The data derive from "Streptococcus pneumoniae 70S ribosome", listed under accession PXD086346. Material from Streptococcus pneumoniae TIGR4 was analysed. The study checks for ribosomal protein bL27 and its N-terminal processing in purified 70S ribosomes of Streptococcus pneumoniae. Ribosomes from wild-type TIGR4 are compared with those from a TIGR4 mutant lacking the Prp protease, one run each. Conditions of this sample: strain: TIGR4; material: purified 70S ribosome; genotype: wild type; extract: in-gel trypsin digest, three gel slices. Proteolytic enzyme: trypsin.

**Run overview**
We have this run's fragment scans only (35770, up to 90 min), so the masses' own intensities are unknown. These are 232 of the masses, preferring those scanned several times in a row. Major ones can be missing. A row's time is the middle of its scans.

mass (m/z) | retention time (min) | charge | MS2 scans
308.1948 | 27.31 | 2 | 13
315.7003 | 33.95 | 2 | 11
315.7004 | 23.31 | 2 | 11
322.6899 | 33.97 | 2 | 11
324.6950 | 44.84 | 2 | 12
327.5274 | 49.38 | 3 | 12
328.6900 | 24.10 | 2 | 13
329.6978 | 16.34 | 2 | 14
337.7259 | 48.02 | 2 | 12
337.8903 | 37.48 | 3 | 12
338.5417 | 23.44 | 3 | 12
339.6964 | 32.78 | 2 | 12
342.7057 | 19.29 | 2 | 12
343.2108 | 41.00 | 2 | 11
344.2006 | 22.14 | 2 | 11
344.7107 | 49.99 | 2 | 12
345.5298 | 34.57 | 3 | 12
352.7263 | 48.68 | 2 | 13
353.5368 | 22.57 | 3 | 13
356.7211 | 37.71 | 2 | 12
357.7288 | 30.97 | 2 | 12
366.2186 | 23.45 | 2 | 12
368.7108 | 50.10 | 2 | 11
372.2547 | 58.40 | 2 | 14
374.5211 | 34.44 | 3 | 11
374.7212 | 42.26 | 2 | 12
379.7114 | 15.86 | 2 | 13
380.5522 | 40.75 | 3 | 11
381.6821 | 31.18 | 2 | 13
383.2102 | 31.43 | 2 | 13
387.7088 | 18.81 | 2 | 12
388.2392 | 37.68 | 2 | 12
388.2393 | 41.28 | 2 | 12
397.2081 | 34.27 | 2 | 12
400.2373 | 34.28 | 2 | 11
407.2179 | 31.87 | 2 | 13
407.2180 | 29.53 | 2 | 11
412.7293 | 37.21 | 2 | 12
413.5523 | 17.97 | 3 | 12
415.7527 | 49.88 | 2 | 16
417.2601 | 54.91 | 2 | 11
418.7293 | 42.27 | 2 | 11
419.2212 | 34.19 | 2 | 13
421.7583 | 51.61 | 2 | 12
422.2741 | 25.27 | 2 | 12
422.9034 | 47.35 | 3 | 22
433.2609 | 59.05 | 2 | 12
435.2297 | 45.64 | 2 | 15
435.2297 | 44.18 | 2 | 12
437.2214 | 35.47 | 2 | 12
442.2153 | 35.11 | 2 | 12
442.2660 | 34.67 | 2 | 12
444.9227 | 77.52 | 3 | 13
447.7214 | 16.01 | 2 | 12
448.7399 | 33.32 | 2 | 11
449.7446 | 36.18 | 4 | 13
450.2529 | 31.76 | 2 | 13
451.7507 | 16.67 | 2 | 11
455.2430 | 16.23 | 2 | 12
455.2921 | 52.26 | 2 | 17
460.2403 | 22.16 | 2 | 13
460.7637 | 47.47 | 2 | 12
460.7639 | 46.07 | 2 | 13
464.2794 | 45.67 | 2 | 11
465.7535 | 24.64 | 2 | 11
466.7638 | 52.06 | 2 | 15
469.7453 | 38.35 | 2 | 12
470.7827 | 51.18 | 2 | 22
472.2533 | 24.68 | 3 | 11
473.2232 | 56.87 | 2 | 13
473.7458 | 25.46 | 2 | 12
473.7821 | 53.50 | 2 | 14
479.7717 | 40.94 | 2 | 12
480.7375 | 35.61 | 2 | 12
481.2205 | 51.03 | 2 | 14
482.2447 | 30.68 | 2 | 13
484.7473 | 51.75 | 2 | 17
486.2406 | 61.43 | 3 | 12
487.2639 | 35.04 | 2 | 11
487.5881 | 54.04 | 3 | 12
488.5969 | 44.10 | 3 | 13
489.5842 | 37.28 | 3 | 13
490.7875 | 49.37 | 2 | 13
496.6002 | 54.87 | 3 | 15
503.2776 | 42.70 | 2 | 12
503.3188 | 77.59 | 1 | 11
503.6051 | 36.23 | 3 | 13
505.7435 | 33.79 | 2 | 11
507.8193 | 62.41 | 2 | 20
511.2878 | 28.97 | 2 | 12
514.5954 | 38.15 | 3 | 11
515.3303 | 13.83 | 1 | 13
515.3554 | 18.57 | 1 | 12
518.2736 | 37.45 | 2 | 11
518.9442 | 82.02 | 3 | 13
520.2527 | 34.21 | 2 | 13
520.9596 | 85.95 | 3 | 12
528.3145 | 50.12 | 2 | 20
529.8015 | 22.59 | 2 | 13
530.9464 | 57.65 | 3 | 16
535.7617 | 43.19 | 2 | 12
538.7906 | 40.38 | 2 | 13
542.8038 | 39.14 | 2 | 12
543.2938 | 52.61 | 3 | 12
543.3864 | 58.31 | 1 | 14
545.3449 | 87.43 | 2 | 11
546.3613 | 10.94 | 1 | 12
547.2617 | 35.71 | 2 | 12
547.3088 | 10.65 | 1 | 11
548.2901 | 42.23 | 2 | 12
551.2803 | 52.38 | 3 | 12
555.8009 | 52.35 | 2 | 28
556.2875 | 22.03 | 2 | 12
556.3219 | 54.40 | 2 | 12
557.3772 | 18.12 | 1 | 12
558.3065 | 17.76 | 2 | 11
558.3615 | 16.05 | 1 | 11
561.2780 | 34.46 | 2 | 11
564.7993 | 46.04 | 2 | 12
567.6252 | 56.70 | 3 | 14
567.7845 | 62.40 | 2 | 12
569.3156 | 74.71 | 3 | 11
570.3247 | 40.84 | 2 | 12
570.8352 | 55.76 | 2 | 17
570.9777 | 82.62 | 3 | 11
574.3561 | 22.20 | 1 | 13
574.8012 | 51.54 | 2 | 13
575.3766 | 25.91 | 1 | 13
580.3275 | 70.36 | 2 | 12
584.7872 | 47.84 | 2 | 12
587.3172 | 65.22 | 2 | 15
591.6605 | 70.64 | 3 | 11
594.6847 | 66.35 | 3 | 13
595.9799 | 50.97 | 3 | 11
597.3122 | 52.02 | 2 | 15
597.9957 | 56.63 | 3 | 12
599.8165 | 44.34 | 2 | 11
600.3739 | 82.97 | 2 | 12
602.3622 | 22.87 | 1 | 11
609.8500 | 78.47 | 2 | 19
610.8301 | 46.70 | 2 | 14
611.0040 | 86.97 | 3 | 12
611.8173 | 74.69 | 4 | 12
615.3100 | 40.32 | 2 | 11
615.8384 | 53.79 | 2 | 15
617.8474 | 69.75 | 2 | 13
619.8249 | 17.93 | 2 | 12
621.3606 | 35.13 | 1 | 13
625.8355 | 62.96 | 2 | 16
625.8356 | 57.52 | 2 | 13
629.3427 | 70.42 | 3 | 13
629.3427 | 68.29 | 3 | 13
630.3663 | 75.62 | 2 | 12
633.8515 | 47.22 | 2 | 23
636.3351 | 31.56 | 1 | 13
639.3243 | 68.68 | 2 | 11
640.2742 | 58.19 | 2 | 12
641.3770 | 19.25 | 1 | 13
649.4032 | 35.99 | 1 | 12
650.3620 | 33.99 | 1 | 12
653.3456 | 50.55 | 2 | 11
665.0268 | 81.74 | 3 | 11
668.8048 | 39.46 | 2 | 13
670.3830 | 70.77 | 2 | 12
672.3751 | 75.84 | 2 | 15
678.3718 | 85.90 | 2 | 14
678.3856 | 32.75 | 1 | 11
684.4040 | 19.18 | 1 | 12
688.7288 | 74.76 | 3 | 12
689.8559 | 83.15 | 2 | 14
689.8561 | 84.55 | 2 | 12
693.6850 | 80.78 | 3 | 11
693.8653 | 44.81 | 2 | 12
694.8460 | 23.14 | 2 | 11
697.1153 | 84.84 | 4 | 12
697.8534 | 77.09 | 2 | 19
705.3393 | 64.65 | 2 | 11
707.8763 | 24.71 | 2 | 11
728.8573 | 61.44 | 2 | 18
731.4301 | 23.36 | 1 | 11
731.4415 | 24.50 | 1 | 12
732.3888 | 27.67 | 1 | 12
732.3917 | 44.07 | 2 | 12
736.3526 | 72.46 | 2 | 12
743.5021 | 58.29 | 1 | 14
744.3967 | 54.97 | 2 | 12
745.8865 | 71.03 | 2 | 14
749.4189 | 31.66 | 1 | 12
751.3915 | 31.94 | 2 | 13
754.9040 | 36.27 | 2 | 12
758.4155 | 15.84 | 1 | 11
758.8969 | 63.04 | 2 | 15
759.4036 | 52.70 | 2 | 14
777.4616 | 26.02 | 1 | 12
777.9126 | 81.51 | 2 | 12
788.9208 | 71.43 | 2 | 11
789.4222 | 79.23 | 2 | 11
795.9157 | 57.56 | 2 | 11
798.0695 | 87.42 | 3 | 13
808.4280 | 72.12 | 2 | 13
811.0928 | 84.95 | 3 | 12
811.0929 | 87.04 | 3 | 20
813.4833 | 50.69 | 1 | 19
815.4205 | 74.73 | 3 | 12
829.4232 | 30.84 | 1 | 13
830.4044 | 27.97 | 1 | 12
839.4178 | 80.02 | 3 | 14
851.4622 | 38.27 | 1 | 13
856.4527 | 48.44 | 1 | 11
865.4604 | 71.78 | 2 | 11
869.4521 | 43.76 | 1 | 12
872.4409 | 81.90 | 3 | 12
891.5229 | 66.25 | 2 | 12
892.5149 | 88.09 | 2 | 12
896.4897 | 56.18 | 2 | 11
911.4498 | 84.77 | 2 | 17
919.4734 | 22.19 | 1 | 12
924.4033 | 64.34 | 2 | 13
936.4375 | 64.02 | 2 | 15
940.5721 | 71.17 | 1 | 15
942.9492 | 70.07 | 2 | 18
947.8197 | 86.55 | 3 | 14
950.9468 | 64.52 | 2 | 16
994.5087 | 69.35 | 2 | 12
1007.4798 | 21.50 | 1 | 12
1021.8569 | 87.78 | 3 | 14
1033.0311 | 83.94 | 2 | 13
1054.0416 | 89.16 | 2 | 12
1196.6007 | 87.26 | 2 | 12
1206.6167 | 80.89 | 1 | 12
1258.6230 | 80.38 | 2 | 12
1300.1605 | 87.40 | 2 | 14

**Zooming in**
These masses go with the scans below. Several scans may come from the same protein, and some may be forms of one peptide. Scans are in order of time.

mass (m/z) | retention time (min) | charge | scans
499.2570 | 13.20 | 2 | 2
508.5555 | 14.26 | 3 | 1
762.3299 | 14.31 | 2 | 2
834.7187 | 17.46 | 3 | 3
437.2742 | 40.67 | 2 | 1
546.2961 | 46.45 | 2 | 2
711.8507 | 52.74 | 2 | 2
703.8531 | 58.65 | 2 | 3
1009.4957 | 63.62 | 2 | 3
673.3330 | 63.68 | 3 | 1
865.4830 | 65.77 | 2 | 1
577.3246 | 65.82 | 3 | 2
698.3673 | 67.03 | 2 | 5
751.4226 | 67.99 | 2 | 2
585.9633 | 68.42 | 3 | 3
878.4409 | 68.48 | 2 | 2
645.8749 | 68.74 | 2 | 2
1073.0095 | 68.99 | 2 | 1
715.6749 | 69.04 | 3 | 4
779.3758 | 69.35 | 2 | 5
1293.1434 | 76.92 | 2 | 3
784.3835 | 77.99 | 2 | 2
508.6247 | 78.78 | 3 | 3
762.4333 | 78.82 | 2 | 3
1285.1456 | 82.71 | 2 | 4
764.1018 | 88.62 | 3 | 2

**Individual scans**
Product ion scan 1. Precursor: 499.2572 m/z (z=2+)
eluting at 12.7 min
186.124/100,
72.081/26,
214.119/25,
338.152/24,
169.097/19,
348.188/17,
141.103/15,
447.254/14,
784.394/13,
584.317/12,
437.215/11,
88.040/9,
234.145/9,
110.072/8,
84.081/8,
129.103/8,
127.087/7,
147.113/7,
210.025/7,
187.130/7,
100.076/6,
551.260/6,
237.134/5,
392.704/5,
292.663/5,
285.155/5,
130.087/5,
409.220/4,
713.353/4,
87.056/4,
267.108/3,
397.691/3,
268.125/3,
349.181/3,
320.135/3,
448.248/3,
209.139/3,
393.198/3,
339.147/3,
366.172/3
Fragment assignments: y(1) +K at 147.113, y(2) +S at 234.145, y(3) +N at 348.188, y(4) +V at 447.254, y(5) +H at 584.317, y(5)++ at 292.663, y(6) +E at 713.353, y(7) +A at 784.394, y(7)++ at 392.704, b(2) +NV at 214.119, b(3) +A at 285.155, b(5) +EH at 551.260, y(1)-H2O at 129.103, y(1)-NH3 at 130.087, b(3)-NH3 at 268.125, a(1) at 87.056, a(2) at 186.124, internal HV-CO at 209.139, internal HV at 237.134, internal EH at 267.108, internal VAEH at 437.215, Imm-V at 72.081, Imm-K-NH3 at 84.081, Imm-H at 110.072
Possible peptides: {"NVAEHVNSK": "almost certain"}
Source protein: Endolytic murein transglycosylase (mltG, Q8CYJ8)

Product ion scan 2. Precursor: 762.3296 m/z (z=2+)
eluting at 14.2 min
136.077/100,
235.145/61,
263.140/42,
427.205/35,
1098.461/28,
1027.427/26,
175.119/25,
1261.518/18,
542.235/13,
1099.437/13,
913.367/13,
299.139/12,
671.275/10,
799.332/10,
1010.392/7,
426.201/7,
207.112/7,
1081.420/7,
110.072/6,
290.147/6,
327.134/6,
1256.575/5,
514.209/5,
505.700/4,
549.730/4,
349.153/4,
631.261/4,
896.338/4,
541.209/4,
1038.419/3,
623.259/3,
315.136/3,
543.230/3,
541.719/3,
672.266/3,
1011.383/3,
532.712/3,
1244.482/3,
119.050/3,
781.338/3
Fragment assignments: y(1) +R at 175.119, y(2) +D at 290.147, y(3) +H at 427.205, y(4) +D at 542.235, y(5) +E at 671.275, y(6) +Q at 799.332, y(7) +N at 913.367, y(8) +N at 1027.427, y(8)++ at 514.209, y(9) +A at 1098.461, y(9)++ at 549.730, y(10) +Y at 1261.518, y(10)++ at 631.261, b(2) +VY at 263.140, b(3) +Y at 426.201, y(7)-NH3 at 896.338, y(8)-NH3 at 1010.392, y(8)-NH3++ at 505.700, y(9)-NH3 at 1081.420, y(9)-NH3++ at 541.209, y(10)-NH3 at 1244.482, a(2) at 235.145, internal YY-CO at 299.139, internal YY at 327.134, internal YAN at 349.153, Imm-H at 110.072, Imm-Y at 136.077
Possible peptides: {"VYYANNQEDHDR": "almost certain"}
Source protein: Endolytic murein transglycosylase (mltG, Q8CYJ8)

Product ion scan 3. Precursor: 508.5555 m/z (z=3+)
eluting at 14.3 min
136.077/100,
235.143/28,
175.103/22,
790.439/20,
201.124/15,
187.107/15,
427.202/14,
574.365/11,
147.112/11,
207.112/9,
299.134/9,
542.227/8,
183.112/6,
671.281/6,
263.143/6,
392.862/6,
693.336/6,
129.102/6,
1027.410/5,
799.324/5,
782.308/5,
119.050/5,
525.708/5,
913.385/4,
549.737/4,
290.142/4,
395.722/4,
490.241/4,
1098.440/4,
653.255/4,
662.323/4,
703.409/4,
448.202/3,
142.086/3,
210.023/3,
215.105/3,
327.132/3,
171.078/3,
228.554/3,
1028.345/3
Same neutral mass as scan 2, at another charge and at about the same time. Recurring here: that scan's y(3), y(4), y(5), y(6), y(7), y(8), y(9) and y(9)++.
Fragment assignments: y(2) +DR at 290.142, y(3) +H at 427.202, y(4) +D at 542.227, y(5) +E at 671.281, y(6) +Q at 799.324, y(7) +N at 913.385, y(8) +N at 1027.410, y(9) +A at 1098.440, y(9)++ at 549.737, b(2) +VY at 263.143, y(5)-H2O at 653.255, y(5)-H2O++ at 327.132, y(6)-NH3 at 782.308, a(2) at 235.143, Imm-Y at 136.077
Possible peptides: {"VYYANNQEDHDR": "almost certain"}
Source protein: Endolytic murein transglycosylase (mltG, Q8CYJ8)

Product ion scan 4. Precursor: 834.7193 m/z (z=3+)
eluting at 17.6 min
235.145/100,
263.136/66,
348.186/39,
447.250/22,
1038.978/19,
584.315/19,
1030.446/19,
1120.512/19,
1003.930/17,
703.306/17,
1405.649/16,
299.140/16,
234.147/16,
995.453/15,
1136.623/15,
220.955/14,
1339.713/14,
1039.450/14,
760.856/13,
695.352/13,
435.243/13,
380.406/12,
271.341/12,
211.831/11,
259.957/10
Relative to scan 2, the neutral mass is about 978.49 Da heavier. Shared peaks include that scan's b(2). Moved by the same mass, divided by the ion's charge: that scan's y(9)++ to 1038.978 (y(18)++ here), y(10)++ to 1120.512 (y(19)++ here).
Fragment assignments: y(2) +SK at 234.147, y(3) +N at 348.186, y(4) +V at 447.250, y(5) +H at 584.315, y(13)++ at 760.856, y(18)++ at 1038.978, y(19)++ +Y at 1120.512, b(2) +VY at 263.136, y(6)-H2O at 695.352, y(18)-NH3++ at 1030.446, a(2) at 235.145
Possible peptides: {"VYYANNQEDHDRNVAEHVNSK": "highly likely"}
Source protein: Endolytic murein transglycosylase (mltG, Q8CYJ8)

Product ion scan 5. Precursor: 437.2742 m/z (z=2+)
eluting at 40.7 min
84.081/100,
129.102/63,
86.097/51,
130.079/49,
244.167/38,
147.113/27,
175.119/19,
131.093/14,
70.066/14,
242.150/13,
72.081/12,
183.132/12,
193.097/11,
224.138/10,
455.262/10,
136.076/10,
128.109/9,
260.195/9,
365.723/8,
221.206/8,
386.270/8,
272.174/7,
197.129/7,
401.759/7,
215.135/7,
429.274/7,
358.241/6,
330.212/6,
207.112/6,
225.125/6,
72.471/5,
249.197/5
Fragment assignments: nothing assigned
Possible peptides: not identified

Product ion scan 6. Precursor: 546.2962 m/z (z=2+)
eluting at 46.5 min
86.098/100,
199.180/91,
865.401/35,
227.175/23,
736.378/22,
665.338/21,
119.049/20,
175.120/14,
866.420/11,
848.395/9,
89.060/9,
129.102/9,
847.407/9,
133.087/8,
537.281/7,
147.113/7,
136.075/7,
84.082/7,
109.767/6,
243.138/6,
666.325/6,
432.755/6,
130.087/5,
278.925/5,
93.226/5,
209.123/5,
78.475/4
Fragment assignments: y(1) +R at 175.120, y(4) +NTF at 537.281, y(6) +GA at 665.338, y(7) +A at 736.378, b(2) +LI at 227.175, y(8)-H2O at 847.407, y(8)-NH3 at 848.395, a(2) at 199.180, Imm-L/I at 86.098
Possible peptides: {"LIEAGANTFR": "almost certain"}
Source protein: Pyruvate kinase (pyk, A0A0H2UPJ3)

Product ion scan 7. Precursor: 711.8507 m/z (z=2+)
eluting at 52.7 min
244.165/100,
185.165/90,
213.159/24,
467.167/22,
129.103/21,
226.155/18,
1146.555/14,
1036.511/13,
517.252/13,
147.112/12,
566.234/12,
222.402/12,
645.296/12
Fragment assignments: y(1) +K at 147.112, y(2) +P at 244.165, y(5) +TGD at 517.252, b(2) +VI at 213.159, y(1)-H2O at 129.103, y(2)-H2O at 226.155, a(2) at 185.165
Possible peptides: {"VIDGFM(+15.99)VQTGDPK": "highly likely"}
Source protein: Peptidyl-prolyl cis-trans isomerase (SP_0771, A0A0H2UPH6)

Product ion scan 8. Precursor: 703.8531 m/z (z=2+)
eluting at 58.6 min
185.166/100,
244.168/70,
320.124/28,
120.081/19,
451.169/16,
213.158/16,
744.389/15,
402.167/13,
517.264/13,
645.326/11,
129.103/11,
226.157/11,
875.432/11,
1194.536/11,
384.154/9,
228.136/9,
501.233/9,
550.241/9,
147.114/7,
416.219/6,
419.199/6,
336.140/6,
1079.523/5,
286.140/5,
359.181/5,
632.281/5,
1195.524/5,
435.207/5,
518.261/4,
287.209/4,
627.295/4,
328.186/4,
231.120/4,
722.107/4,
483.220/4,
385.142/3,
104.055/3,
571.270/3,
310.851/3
Against scan 7, this peptide measures about 16.00 Da lighter. Shared peaks include that scan's b(2), y(1), y(2) and y(5).
Fragment assignments: y(1) +K at 147.114, y(2) +P at 244.168, y(4) +GD at 416.219, y(5) +T at 517.264, y(6) +Q at 645.326, y(7) +V at 744.389, y(8) +M at 875.432, y(10) +GF at 1079.523, y(11) +D at 1194.536, b(2) +VI at 213.158, b(3) +D at 328.186, y(1)-H2O at 129.103, y(2)-H2O at 226.157, a(2) at 185.166, internal VQ at 228.136, internal IDG at 286.140, internal DGF at 320.124, internal GFM at 336.140, internal GFMV at 435.207, internal DGFM at 451.169, Imm-M at 104.055, Imm-F at 120.081
Possible peptides: {"VIDGFMVQTGDPK": "almost certain"}
Source protein: Peptidyl-prolyl cis-trans isomerase (SP_0771, A0A0H2UPH6)

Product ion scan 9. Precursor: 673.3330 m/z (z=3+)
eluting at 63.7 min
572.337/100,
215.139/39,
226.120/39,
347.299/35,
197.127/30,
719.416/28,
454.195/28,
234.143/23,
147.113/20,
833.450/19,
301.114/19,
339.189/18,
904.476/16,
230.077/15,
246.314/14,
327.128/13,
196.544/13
Fragment assignments: y(1) +K at 147.113, y(2) +S at 234.143, y(5) +PQL at 572.337, y(6) +F at 719.416, y(7) +N at 833.450, y(8) +A at 904.476, b(4)-H2O at 454.195, a(2) at 215.139, internal PQ at 226.120, internal ND at 230.077, internal NDA at 301.114
Possible peptides: {"ELNDALTNENANFPQLSK": "highly likely"}
Source protein: Peptidyl-prolyl cis-trans isomerase (SP_0771, A0A0H2UPH6)

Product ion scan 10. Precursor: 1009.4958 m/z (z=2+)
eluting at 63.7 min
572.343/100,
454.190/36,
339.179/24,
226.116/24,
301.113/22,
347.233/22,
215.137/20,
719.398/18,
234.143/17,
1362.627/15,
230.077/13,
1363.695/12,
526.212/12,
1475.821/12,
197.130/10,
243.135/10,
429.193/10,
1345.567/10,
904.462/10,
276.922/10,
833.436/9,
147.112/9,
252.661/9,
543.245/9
The same neutral mass as scan 9, at another charge and at about the same time. The peaks in common include that scan's y(1), y(2), y(5), y(6) and y(7).
Fragment assignments: y(1) +K at 147.112, y(2) +S at 234.143, y(3) +L at 347.233, y(5) +PQ at 572.343, y(6) +F at 719.398, y(7) +N at 833.436, b(2) +EL at 243.135, b(5) +NDA at 543.245, b(4)-H2O at 454.190, b(5)-NH3 at 526.212, a(2) at 215.137, internal PQ at 226.116, internal ND at 230.077, internal NDA at 301.113
Possible peptides: {"ELNDALTNENANFPQLSK": "highly likely"}
Source protein: Peptidyl-prolyl cis-trans isomerase (SP_0771, A0A0H2UPH6)

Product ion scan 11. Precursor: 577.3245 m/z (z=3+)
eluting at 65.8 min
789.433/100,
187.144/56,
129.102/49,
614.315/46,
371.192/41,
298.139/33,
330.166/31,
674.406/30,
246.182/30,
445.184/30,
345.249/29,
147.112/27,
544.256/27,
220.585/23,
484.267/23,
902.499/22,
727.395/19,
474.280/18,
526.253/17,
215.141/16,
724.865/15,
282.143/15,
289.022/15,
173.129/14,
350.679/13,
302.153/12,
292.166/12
Fragment assignments: y(1) +K at 147.112, y(2) +V at 246.182, y(3) +V at 345.249, y(3)++ at 173.129, y(6) +SIE at 674.406, y(7) +D at 789.433, b(6) at 614.315, b(7) +I at 727.395, y(1)-H2O at 129.102, b(5)-NH3 at 526.253, internal TID at 330.166, internal PTTA at 371.192
Possible peptides: {"DKPTTAITIDSIEVVK": "highly likely"}
Source protein: Peptidyl-prolyl cis-trans isomerase (SP_0771, A0A0H2UPH6)

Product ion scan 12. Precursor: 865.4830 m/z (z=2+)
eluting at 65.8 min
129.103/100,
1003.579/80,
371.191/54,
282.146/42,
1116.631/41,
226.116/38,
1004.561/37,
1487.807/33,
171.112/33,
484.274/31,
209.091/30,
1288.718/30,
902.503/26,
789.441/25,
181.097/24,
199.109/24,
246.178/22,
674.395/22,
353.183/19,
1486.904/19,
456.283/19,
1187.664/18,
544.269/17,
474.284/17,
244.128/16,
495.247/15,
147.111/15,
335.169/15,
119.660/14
Same neutral mass as scan 11, in a different charge state and at about the same time. The peaks in common include scan 11's y(1), y(2), y(6) and y(7).
Fragment assignments: y(1) +K at 147.111, y(2) +V at 246.178, y(4) +EV at 474.284, y(6) +SI at 674.395, y(7) +D at 789.441, y(8) +I at 902.503, y(9) +T at 1003.579, y(10) +I at 1116.631, y(11) +A at 1187.664, y(12) +T at 1288.718, b(2) +DK at 244.128, y(4)-H2O at 456.283, b(2)-H2O at 226.116, internal PTTA at 371.191, internal PTTAI at 484.274
Possible peptides: {"DKPTTAITIDSIEVVK": "almost certain"}
Source protein: Peptidyl-prolyl cis-trans isomerase (SP_0771, A0A0H2UPH6)

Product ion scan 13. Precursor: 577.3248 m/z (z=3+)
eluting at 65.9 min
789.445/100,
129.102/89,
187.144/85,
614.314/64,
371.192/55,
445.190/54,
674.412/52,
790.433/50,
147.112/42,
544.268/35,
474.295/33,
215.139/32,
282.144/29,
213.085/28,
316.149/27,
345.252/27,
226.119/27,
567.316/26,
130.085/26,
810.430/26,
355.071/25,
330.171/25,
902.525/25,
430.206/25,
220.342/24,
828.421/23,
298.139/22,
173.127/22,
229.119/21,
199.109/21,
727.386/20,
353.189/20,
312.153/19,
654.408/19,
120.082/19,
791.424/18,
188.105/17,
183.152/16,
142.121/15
The same precursor as scan 11 and at about the same time. Recurring here: scan 11's b(6), b(7), y(1), y(3), y(3)++, y(6) and y(7).
Fragment assignments: y(1) +K at 147.112, y(3) +VV at 345.252, y(3)++ at 173.127, y(4) +E at 474.295, y(6) +SI at 674.412, y(7) +D at 789.445, y(8) +I at 902.525, b(6) at 614.314, b(7) +I at 727.386, y(1)-H2O at 129.102, y(1)-NH3 at 130.085, b(2)-H2O at 226.119, b(8)-H2O at 810.430, internal IDS-H2O at 298.139, internal IDS at 316.149, internal PTTA at 371.192
Possible peptides: {"DKPTTAITIDSIEVVK": "almost certain"}
Source protein: Peptidyl-prolyl cis-trans isomerase (SP_0771, A0A0H2UPH6)

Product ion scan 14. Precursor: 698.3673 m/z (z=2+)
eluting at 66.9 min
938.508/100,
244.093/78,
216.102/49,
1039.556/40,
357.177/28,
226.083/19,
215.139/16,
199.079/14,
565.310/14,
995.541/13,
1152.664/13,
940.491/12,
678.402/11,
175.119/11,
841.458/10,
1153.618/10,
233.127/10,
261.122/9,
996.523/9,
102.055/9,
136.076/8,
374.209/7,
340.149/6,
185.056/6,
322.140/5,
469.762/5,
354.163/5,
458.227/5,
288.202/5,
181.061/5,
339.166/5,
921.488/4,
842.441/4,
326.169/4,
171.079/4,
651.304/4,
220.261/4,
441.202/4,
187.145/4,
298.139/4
Fragment assignments: y(1) +R at 175.119, y(2) +I at 288.202, y(4) +YN at 565.310, y(5) +L at 678.402, y(6) +Y at 841.458, y(7) +P at 938.508, y(7)++ at 469.762, y(8) +T at 1039.556, b(2) +NE at 244.093, b(3) +I at 357.177, b(4) +T at 458.227, y(7)-NH3 at 921.488, b(2)-H2O at 226.083, b(3)-H2O at 339.166, b(3)-NH3 at 340.149, b(4)-NH3 at 441.202, a(2) at 216.102, internal IT-CO at 187.145, internal IT at 215.139, internal PY-CO at 233.127, internal PY at 261.122, internal PYL at 374.209, Imm-E at 102.055, Imm-Y at 136.076
Possible peptides: {"NEITPYLYNIR": "almost certain"}
Source protein: Peptidyl-prolyl cis-trans isomerase (SP_0771, A0A0H2UPH6)

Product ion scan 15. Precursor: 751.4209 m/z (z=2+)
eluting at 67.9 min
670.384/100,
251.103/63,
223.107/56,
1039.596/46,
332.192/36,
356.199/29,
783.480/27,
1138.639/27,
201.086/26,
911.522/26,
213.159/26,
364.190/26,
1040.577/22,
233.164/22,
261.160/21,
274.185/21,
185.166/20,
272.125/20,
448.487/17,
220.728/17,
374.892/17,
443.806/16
Fragment assignments: y(2) +VR at 274.185, y(6) at 670.384, y(7) +I at 783.480, y(8) +Q at 911.522, y(9) +Q at 1039.596, y(10) +V at 1138.639, b(2) +SY at 251.103, b(3) +I at 364.190, a(2) at 223.107, internal IV-CO at 185.166, internal IV at 213.159
Possible peptides: {"SYIVQQIPLGEVR": "almost certain"}
Source protein: Lipoprotein signal peptidase (lspA, Q8DQ64)

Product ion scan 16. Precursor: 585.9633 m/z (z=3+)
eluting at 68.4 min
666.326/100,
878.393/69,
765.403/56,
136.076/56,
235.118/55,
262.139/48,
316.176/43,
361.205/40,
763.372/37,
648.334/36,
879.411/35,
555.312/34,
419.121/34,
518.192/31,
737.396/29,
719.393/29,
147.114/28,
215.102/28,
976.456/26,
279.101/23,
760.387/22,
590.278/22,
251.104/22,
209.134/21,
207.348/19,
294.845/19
Fragment assignments: y(1) +K at 147.114, y(2) +D at 262.139, y(3) +V at 361.205, y(7) at 763.372, y(8) +D at 878.393, b(2) +HP at 235.118, b(6) at 666.326, b(7) +V at 765.403, b(3)-H2O at 316.176, b(6)-H2O at 648.334, internal DV at 215.102, internal DGMD at 419.121
Possible peptides: {"HPVFGQVIDGMDVVDK": "almost certain"}
Source protein: Peptidyl-prolyl cis-trans isomerase (SP_0771, A0A0H2UPH6)

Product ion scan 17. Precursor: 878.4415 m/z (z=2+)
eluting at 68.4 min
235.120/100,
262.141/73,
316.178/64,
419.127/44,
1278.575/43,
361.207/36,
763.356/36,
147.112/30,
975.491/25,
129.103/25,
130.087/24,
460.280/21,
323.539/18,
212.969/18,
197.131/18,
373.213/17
Same neutral mass as scan 16, at another charge and at about the same time. The peaks in common include that scan's b(2), y(1), y(2), y(3) and y(7).
Fragment assignments: y(1) +K at 147.112, y(2) +D at 262.141, y(3) +V at 361.207, y(4) +V at 460.280, y(7) +GMD at 763.356, b(2) +HP at 235.120, y(1)-H2O at 129.103, y(1)-NH3 at 130.087, b(3)-H2O at 316.178, b(9)-H2O at 975.491, b(12)-H2O at 1278.575
Possible peptides: {"HPVFGQVIDGMDVVDK": "highly likely"}
Source protein: Peptidyl-prolyl cis-trans isomerase (SP_0771, A0A0H2UPH6)

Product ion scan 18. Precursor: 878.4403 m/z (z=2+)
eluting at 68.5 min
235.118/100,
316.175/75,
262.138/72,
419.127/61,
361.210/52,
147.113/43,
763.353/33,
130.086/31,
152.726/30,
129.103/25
The same neutral mass as scan 16, in a different charge state and at about the same time. The peaks in common include that scan's b(2), y(1), y(2) and y(3).
Fragment assignments: y(1) +K at 147.113, y(2) +D at 262.138, y(3) +V at 361.210, y(7) at 763.353, b(2) +HP at 235.118, y(1)-H2O at 129.103, y(1)-NH3 at 130.086, b(3)-H2O at 316.175
Possible peptides: {"HPVFGQVIDGMDVVDK": "highly likely"}
Source protein: Peptidyl-prolyl cis-trans isomerase (SP_0771, A0A0H2UPH6)

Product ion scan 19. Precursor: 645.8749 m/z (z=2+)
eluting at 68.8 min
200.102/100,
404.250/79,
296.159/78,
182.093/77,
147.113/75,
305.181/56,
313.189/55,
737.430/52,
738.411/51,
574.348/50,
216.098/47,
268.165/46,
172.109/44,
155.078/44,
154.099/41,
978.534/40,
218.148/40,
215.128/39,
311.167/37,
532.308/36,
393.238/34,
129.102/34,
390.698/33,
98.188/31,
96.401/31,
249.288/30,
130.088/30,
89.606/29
Fragment assignments: y(1) +K at 147.113, y(2) +A at 218.148, y(3) +S at 305.181, y(4) +V at 404.250, y(6) +GL at 574.348, y(7) +Y at 737.430, b(2) +QA at 200.102, b(3) +I at 313.189, y(1)-H2O at 129.102, y(1)-NH3 at 130.088, b(2)-H2O at 182.093, b(3)-NH3 at 296.159, a(2) at 172.109
Possible peptides: {"QAIAGIYGLVSAK": "almost certain"}
Source protein: DNA mismatch repair protein HexB (hexB, P0A3R1)

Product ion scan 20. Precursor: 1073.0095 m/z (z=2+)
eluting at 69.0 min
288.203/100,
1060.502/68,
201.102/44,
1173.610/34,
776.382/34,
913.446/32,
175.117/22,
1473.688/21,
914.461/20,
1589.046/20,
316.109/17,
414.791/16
Fragment assignments: y(1) +R at 175.117, y(2) +I at 288.203, y(7) at 776.382, y(8) +H at 913.446, y(9) +F at 1060.502, y(10) +I at 1173.610
Possible peptides: {"EVAEDEAEVIFHTSQGDIR": "highly likely"}
Source protein: Peptidyl-prolyl cis-trans isomerase (SP_0771, A0A0H2UPH6)

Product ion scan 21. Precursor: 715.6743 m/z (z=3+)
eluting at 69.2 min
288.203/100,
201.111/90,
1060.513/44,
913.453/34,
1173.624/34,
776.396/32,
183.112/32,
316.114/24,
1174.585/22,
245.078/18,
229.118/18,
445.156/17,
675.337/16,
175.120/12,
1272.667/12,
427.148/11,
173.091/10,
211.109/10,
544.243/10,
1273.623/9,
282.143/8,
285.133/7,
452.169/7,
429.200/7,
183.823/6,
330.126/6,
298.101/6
Same neutral mass as scan 20, at another charge and at about the same time. Recurring here: scan 20's y(1), y(2), y(7), y(8), y(9) and y(10).
Fragment assignments: y(1) +R at 175.120, y(2) +I at 288.203, y(6) at 675.337, y(7) +T at 776.396, y(8) +H at 913.453, y(9) +F at 1060.513, y(10) +I at 1173.624, y(11) +V at 1272.667, b(2) +EV at 229.118, b(4) +AE at 429.200, b(2)-H2O at 211.109, b(3)-H2O at 282.143, internal ED at 245.078, internal FH at 285.133, internal AED at 316.114, internal AEDE at 445.156
Possible peptides: {"EVAEDEAEVIFHTSQGDIR": "almost certain"}
Source protein: Peptidyl-prolyl cis-trans isomerase (SP_0771, A0A0H2UPH6)

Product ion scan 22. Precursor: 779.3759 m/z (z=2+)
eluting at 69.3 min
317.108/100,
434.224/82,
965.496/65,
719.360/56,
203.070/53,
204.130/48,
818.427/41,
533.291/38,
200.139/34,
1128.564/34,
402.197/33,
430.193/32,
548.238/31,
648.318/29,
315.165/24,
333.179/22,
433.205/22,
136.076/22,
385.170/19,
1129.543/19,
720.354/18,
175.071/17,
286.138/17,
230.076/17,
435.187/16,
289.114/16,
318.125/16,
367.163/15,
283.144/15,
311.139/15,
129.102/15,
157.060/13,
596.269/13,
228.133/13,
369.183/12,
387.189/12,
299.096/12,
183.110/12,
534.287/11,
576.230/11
Fragment assignments: y(2) +GK at 204.130, y(3) +E at 333.179, y(4) +T at 434.224, y(5) +V at 533.291, y(6) +D at 648.318, y(7) +A at 719.360, y(8) +V at 818.427, y(9) +F at 965.496, y(10) +Y at 1128.564, b(2) +SD at 203.070, b(3) +N at 317.108, b(4) +L at 430.193, y(1)-H2O at 129.102, y(3)-H2O at 315.165, b(3)-H2O at 299.096, b(5)-NH3 at 576.230, a(2) at 175.071, a(3) at 289.114, a(4) at 402.197, internal NL-CO at 200.139, internal NL at 228.133, internal DN at 230.076, internal YF-CO at 283.144, internal VAD at 286.138, internal YF at 311.139, internal ADVT at 387.189, internal FVAD at 433.205, Imm-Y at 136.076
Possible peptides: {"SDNLYFVADVTEGK": "almost certain"}
Source protein: Endolytic murein transglycosylase (mltG, Q8CYJ8)

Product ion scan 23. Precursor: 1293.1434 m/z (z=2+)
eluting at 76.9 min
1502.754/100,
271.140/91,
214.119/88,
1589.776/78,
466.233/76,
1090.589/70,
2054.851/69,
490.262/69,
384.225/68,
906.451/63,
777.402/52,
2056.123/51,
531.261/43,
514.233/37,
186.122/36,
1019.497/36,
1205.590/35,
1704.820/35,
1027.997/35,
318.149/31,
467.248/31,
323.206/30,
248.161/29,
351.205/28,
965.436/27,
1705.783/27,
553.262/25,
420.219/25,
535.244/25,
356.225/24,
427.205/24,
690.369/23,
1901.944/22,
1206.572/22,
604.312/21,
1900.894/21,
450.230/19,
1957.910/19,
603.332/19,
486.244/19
Fragment assignments: y(2) +TK at 248.161, y(4) +NQ at 490.262, y(6) +SI at 690.369, y(7) +S at 777.402, y(8) +E at 906.451, y(10) +AI at 1090.589, y(11) +D at 1205.590, y(14) +PSL at 1502.754, y(15) +S at 1589.776, y(16) +D at 1704.820, y(20)++ at 1027.997, b(2) +NV at 214.119, b(3) +G at 271.140, b(4) +L at 384.225, b(5) +M(+15.99) at 531.261, y(20)-NH3++ at 1019.497, b(5)-NH3 at 514.233, a(2) at 186.122, internal GLM(+15.99) at 318.149, internal PGPV at 351.205, internal PGPVD at 466.233, internal PGPVDS at 553.262
Possible peptides: {"NVGLM(+15.99)PGPVDSPSLDAIESSINQTK": "almost certain"}
Source protein: Endolytic murein transglycosylase (mltG, Q8CYJ8)

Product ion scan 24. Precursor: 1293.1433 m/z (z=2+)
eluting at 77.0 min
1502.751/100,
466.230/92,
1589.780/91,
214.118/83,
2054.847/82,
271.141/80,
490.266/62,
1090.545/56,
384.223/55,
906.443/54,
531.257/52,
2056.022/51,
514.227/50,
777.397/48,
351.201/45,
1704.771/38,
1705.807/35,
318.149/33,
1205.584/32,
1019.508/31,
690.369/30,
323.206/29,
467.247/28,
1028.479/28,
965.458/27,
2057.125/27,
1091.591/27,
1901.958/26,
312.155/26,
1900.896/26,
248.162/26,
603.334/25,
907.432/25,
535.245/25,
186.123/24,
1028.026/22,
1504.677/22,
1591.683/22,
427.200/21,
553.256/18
Same precursor as scan 23 and at about the same time. Shared peaks include scan 23's y(2), y(4), y(6), y(7), y(8), y(11), y(14) and y(15).
Fragment assignments: y(2) +TK at 248.162, y(4) +NQ at 490.266, y(5) +I at 603.334, y(6) +S at 690.369, y(7) +S at 777.397, y(8) +E at 906.443, y(11) +DAI at 1205.584, y(14) +PSL at 1502.751, y(15) +S at 1589.780, y(20)++ at 1028.026, b(2) +NV at 214.118, b(3) +G at 271.141, b(4) +L at 384.223, b(5) +M(+15.99) at 531.257, y(20)-NH3++ at 1019.508, b(5)-NH3 at 514.227, a(2) at 186.123, internal PVD at 312.155, internal GLM(+15.99) at 318.149, internal PGPV at 351.201, internal PGPVD at 466.230, internal PGPVDS at 553.256
Possible peptides: {"NVGLM(+15.99)PGPVDSPSLDAIESSINQTK": "almost certain"}
Source protein: Endolytic murein transglycosylase (mltG, Q8CYJ8)

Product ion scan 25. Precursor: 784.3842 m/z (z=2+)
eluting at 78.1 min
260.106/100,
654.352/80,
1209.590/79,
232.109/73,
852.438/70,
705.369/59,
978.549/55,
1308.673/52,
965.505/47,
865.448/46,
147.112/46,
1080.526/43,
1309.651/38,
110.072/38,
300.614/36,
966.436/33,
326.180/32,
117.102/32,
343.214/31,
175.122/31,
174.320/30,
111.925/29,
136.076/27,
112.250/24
Fragment assignments: y(1) +R at 175.122, y(3) +PA at 343.214, y(6) +FNT at 705.369, y(7) +F at 852.438, y(8) +L at 965.505, y(10) +ED at 1209.590, y(11) +V at 1308.673, b(2) +VC(+57.02) at 260.106, y(3)-NH3 at 326.180, a(2) at 232.109
Possible peptides: {"VC(+57.02)VEDLFFNTPAR": "almost certain"}
Source protein: DNA mismatch repair protein HexB (hexB, P0A3R1)

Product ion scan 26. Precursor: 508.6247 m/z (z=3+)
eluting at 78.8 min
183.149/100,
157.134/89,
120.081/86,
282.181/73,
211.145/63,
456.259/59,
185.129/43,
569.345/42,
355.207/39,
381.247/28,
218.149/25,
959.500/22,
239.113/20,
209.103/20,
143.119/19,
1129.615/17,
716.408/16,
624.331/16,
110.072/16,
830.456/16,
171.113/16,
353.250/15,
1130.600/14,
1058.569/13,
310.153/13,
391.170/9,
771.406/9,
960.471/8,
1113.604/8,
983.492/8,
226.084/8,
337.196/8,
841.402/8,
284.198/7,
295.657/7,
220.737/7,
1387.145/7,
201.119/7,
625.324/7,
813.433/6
Fragment assignments: y(2) +AK at 218.149, y(3) +H at 355.207, y(4) +T at 456.259, y(5) +L at 569.345, y(6) +F at 716.408, y(7) +N at 830.456, y(8) +E at 959.500, y(9) +V at 1058.569, y(10) +A at 1129.615, b(2) +LA at 185.129, b(3) +P at 282.181, y(7)-NH3 at 813.433, a(2) at 157.134, internal AV-CO at 143.119, internal AV at 171.113, internal PL-CO at 183.149, internal HA at 209.103, internal PL at 211.145, internal LAV at 284.198, internal THA at 310.153, Imm-H at 110.072, Imm-F at 120.081
Possible peptides: {"LAPLAVENFLTHAK": "almost certain"}
Source protein: Peptidyl-prolyl cis-trans isomerase (SP_0771, A0A0H2UPH6)

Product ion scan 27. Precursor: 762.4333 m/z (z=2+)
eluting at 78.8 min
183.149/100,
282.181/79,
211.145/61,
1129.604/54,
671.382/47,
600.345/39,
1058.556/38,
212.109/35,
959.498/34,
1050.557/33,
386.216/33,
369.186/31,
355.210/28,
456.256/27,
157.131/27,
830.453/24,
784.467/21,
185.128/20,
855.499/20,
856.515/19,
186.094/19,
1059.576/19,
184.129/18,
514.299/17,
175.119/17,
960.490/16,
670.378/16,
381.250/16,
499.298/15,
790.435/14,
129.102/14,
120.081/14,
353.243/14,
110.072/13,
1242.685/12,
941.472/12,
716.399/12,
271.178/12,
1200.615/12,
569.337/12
Same neutral mass as scan 26, at another charge and at about the same time. Recurring here: that scan's y(3), y(4), y(5), y(6), y(7), y(8), y(9) and y(10).
Fragment assignments: y(3) +HAK at 355.210, y(4) +T at 456.256, y(5) +L at 569.337, y(6) +F at 716.399, y(7) +N at 830.453, y(8) +E at 959.498, y(9) +V at 1058.556, y(10) +A at 1129.604, y(11) +L at 1242.685, y(12)++ +P at 670.378, b(2) +LA at 185.128, b(3) +P at 282.181, y(1)-H2O at 129.102, y(8)-H2O at 941.472, b(8)-H2O at 790.435, a(2) at 157.131, internal PL-CO at 183.149, internal PL at 211.145, internal PLAV at 381.250, Imm-H at 110.072, Imm-F at 120.081
Possible peptides: {"LAPLAVENFLTHAK": "almost certain"}
Source protein: Peptidyl-prolyl cis-trans isomerase (SP_0771, A0A0H2UPH6)

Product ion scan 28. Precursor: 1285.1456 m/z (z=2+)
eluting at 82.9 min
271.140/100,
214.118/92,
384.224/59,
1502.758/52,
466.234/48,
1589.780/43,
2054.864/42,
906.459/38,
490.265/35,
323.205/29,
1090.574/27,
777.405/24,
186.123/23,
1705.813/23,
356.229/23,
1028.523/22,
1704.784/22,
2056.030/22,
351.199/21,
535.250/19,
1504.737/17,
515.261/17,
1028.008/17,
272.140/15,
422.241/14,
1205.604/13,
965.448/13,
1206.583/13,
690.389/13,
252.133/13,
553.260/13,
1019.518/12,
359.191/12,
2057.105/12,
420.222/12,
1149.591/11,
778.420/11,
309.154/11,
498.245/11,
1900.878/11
Relative to scan 24, this peptide measures about 16.00 Da lighter. The peaks in common include that scan's b(4), y(4), y(7), y(8), y(11), y(14), y(15) and y(20)++. Shifted by that mass: that scan's b(5) to 515.261.
Fragment assignments: y(4) at 490.265, y(6) +SI at 690.389, y(7) +S at 777.405, y(8) +E at 906.459, y(9) +I at 1019.518, y(10) +A at 1090.574, y(11) +D at 1205.604, y(14) +PSL at 1502.758, y(15) +S at 1589.780, y(20)++ at 1028.008, b(2) +NV at 214.118, b(3) +G at 271.140, b(4) +L at 384.224, b(5) +M at 515.261, y(3)-NH3 at 359.191, b(5)-NH3 at 498.245, a(2) at 186.123, a(4) at 356.229, internal PGP at 252.133, internal PGPV at 351.199, internal PGPVDS at 553.260
Possible peptides: {"NVGLMPGPVDSPSLDAIESSINQTK": "almost certain"}
Source protein: Endolytic murein transglycosylase (mltG, Q8CYJ8)

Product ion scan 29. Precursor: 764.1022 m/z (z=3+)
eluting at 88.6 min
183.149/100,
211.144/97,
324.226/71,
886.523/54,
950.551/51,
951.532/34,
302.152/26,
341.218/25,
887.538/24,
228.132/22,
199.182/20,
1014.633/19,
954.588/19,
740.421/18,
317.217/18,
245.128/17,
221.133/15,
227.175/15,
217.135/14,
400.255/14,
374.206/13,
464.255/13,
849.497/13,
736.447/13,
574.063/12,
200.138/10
Fragment assignments: nothing assigned
Possible peptides: no reliable match

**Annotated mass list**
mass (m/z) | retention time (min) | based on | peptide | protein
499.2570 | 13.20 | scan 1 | NVAEHVNSK | mltG
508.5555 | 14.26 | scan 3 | VYYANNQEDHDR | mltG
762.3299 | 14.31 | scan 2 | VYYANNQEDHDR | mltG
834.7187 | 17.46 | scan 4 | VYYANNQEDHDRNVAEHVNSK | mltG
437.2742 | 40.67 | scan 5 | unknown | -
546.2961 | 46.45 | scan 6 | LIEAGANTFR | pyk
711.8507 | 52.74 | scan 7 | VIDGFM(+15.99)VQTGDPK | Peptidyl-prolyl cis-trans isomerase (A0A0H2UPH6)
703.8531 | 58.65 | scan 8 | VIDGFMVQTGDPK | Peptidyl-prolyl cis-trans isomerase (A0A0H2UPH6)
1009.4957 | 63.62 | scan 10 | ELNDALTNENANFPQLSK | Peptidyl-prolyl cis-trans isomerase (A0A0H2UPH6)
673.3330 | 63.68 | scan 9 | ELNDALTNENANFPQLSK | Peptidyl-prolyl cis-trans isomerase (A0A0H2UPH6)
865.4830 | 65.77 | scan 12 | DKPTTAITIDSIEVVK | Peptidyl-prolyl cis-trans isomerase (A0A0H2UPH6)
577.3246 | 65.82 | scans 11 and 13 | DKPTTAITIDSIEVVK | Peptidyl-prolyl cis-trans isomerase (A0A0H2UPH6)
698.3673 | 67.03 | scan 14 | NEITPYLYNIR | Peptidyl-prolyl cis-trans isomerase (A0A0H2UPH6)
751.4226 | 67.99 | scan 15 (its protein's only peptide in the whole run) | SYIVQQIPLGEVR | lspA (rests on one peptide)
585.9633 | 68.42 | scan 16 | HPVFGQVIDGMDVVDK | Peptidyl-prolyl cis-trans isomerase (A0A0H2UPH6)
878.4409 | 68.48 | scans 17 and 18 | HPVFGQVIDGMDVVDK | Peptidyl-prolyl cis-trans isomerase (A0A0H2UPH6)
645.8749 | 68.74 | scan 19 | QAIAGIYGLVSAK | hexB
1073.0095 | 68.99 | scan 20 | EVAEDEAEVIFHTSQGDIR | Peptidyl-prolyl cis-trans isomerase (A0A0H2UPH6)
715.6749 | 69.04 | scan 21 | EVAEDEAEVIFHTSQGDIR | Peptidyl-prolyl cis-trans isomerase (A0A0H2UPH6)
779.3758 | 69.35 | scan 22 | SDNLYFVADVTEGK | mltG
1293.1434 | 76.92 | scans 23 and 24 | NVGLM(+15.99)PGPVDSPSLDAIESSINQTK | mltG
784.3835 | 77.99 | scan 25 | VC(+57.02)VEDLFFNTPAR | hexB
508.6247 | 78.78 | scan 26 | LAPLAVENFLTHAK | Peptidyl-prolyl cis-trans isomerase (A0A0H2UPH6)
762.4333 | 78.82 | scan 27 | LAPLAVENFLTHAK | Peptidyl-prolyl cis-trans isomerase (A0A0H2UPH6)
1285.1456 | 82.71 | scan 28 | NVGLMPGPVDSPSLDAIESSINQTK | mltG
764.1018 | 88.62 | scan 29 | unknown | -

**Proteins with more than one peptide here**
- Scans 1, 2, 3, 4, 22, 23, 24 and 28: 5 peptides of Endolytic murein transglycosylase (mltG, Q8CYJ8). These scans cover residues 490-549 of its 551 residues.
- Scans 7, 8, 9, 10, 11, 12, 13, 14, 16, 17, 18, 20, 21, 26 and 27: 7 peptides of Peptidyl-prolyl cis-trans isomerase (SP_0771, A0A0H2UPH6). These scans cover residues 50-86, 93-106, 118-130, 155-165, 221-236 and 246-261 of its 267 residues.
- Scans 19 and 25: 2 peptides of DNA mismatch repair protein HexB (hexB, P0A3R1). These scans cover residues 145-157 and 207-219 of its 649 residues.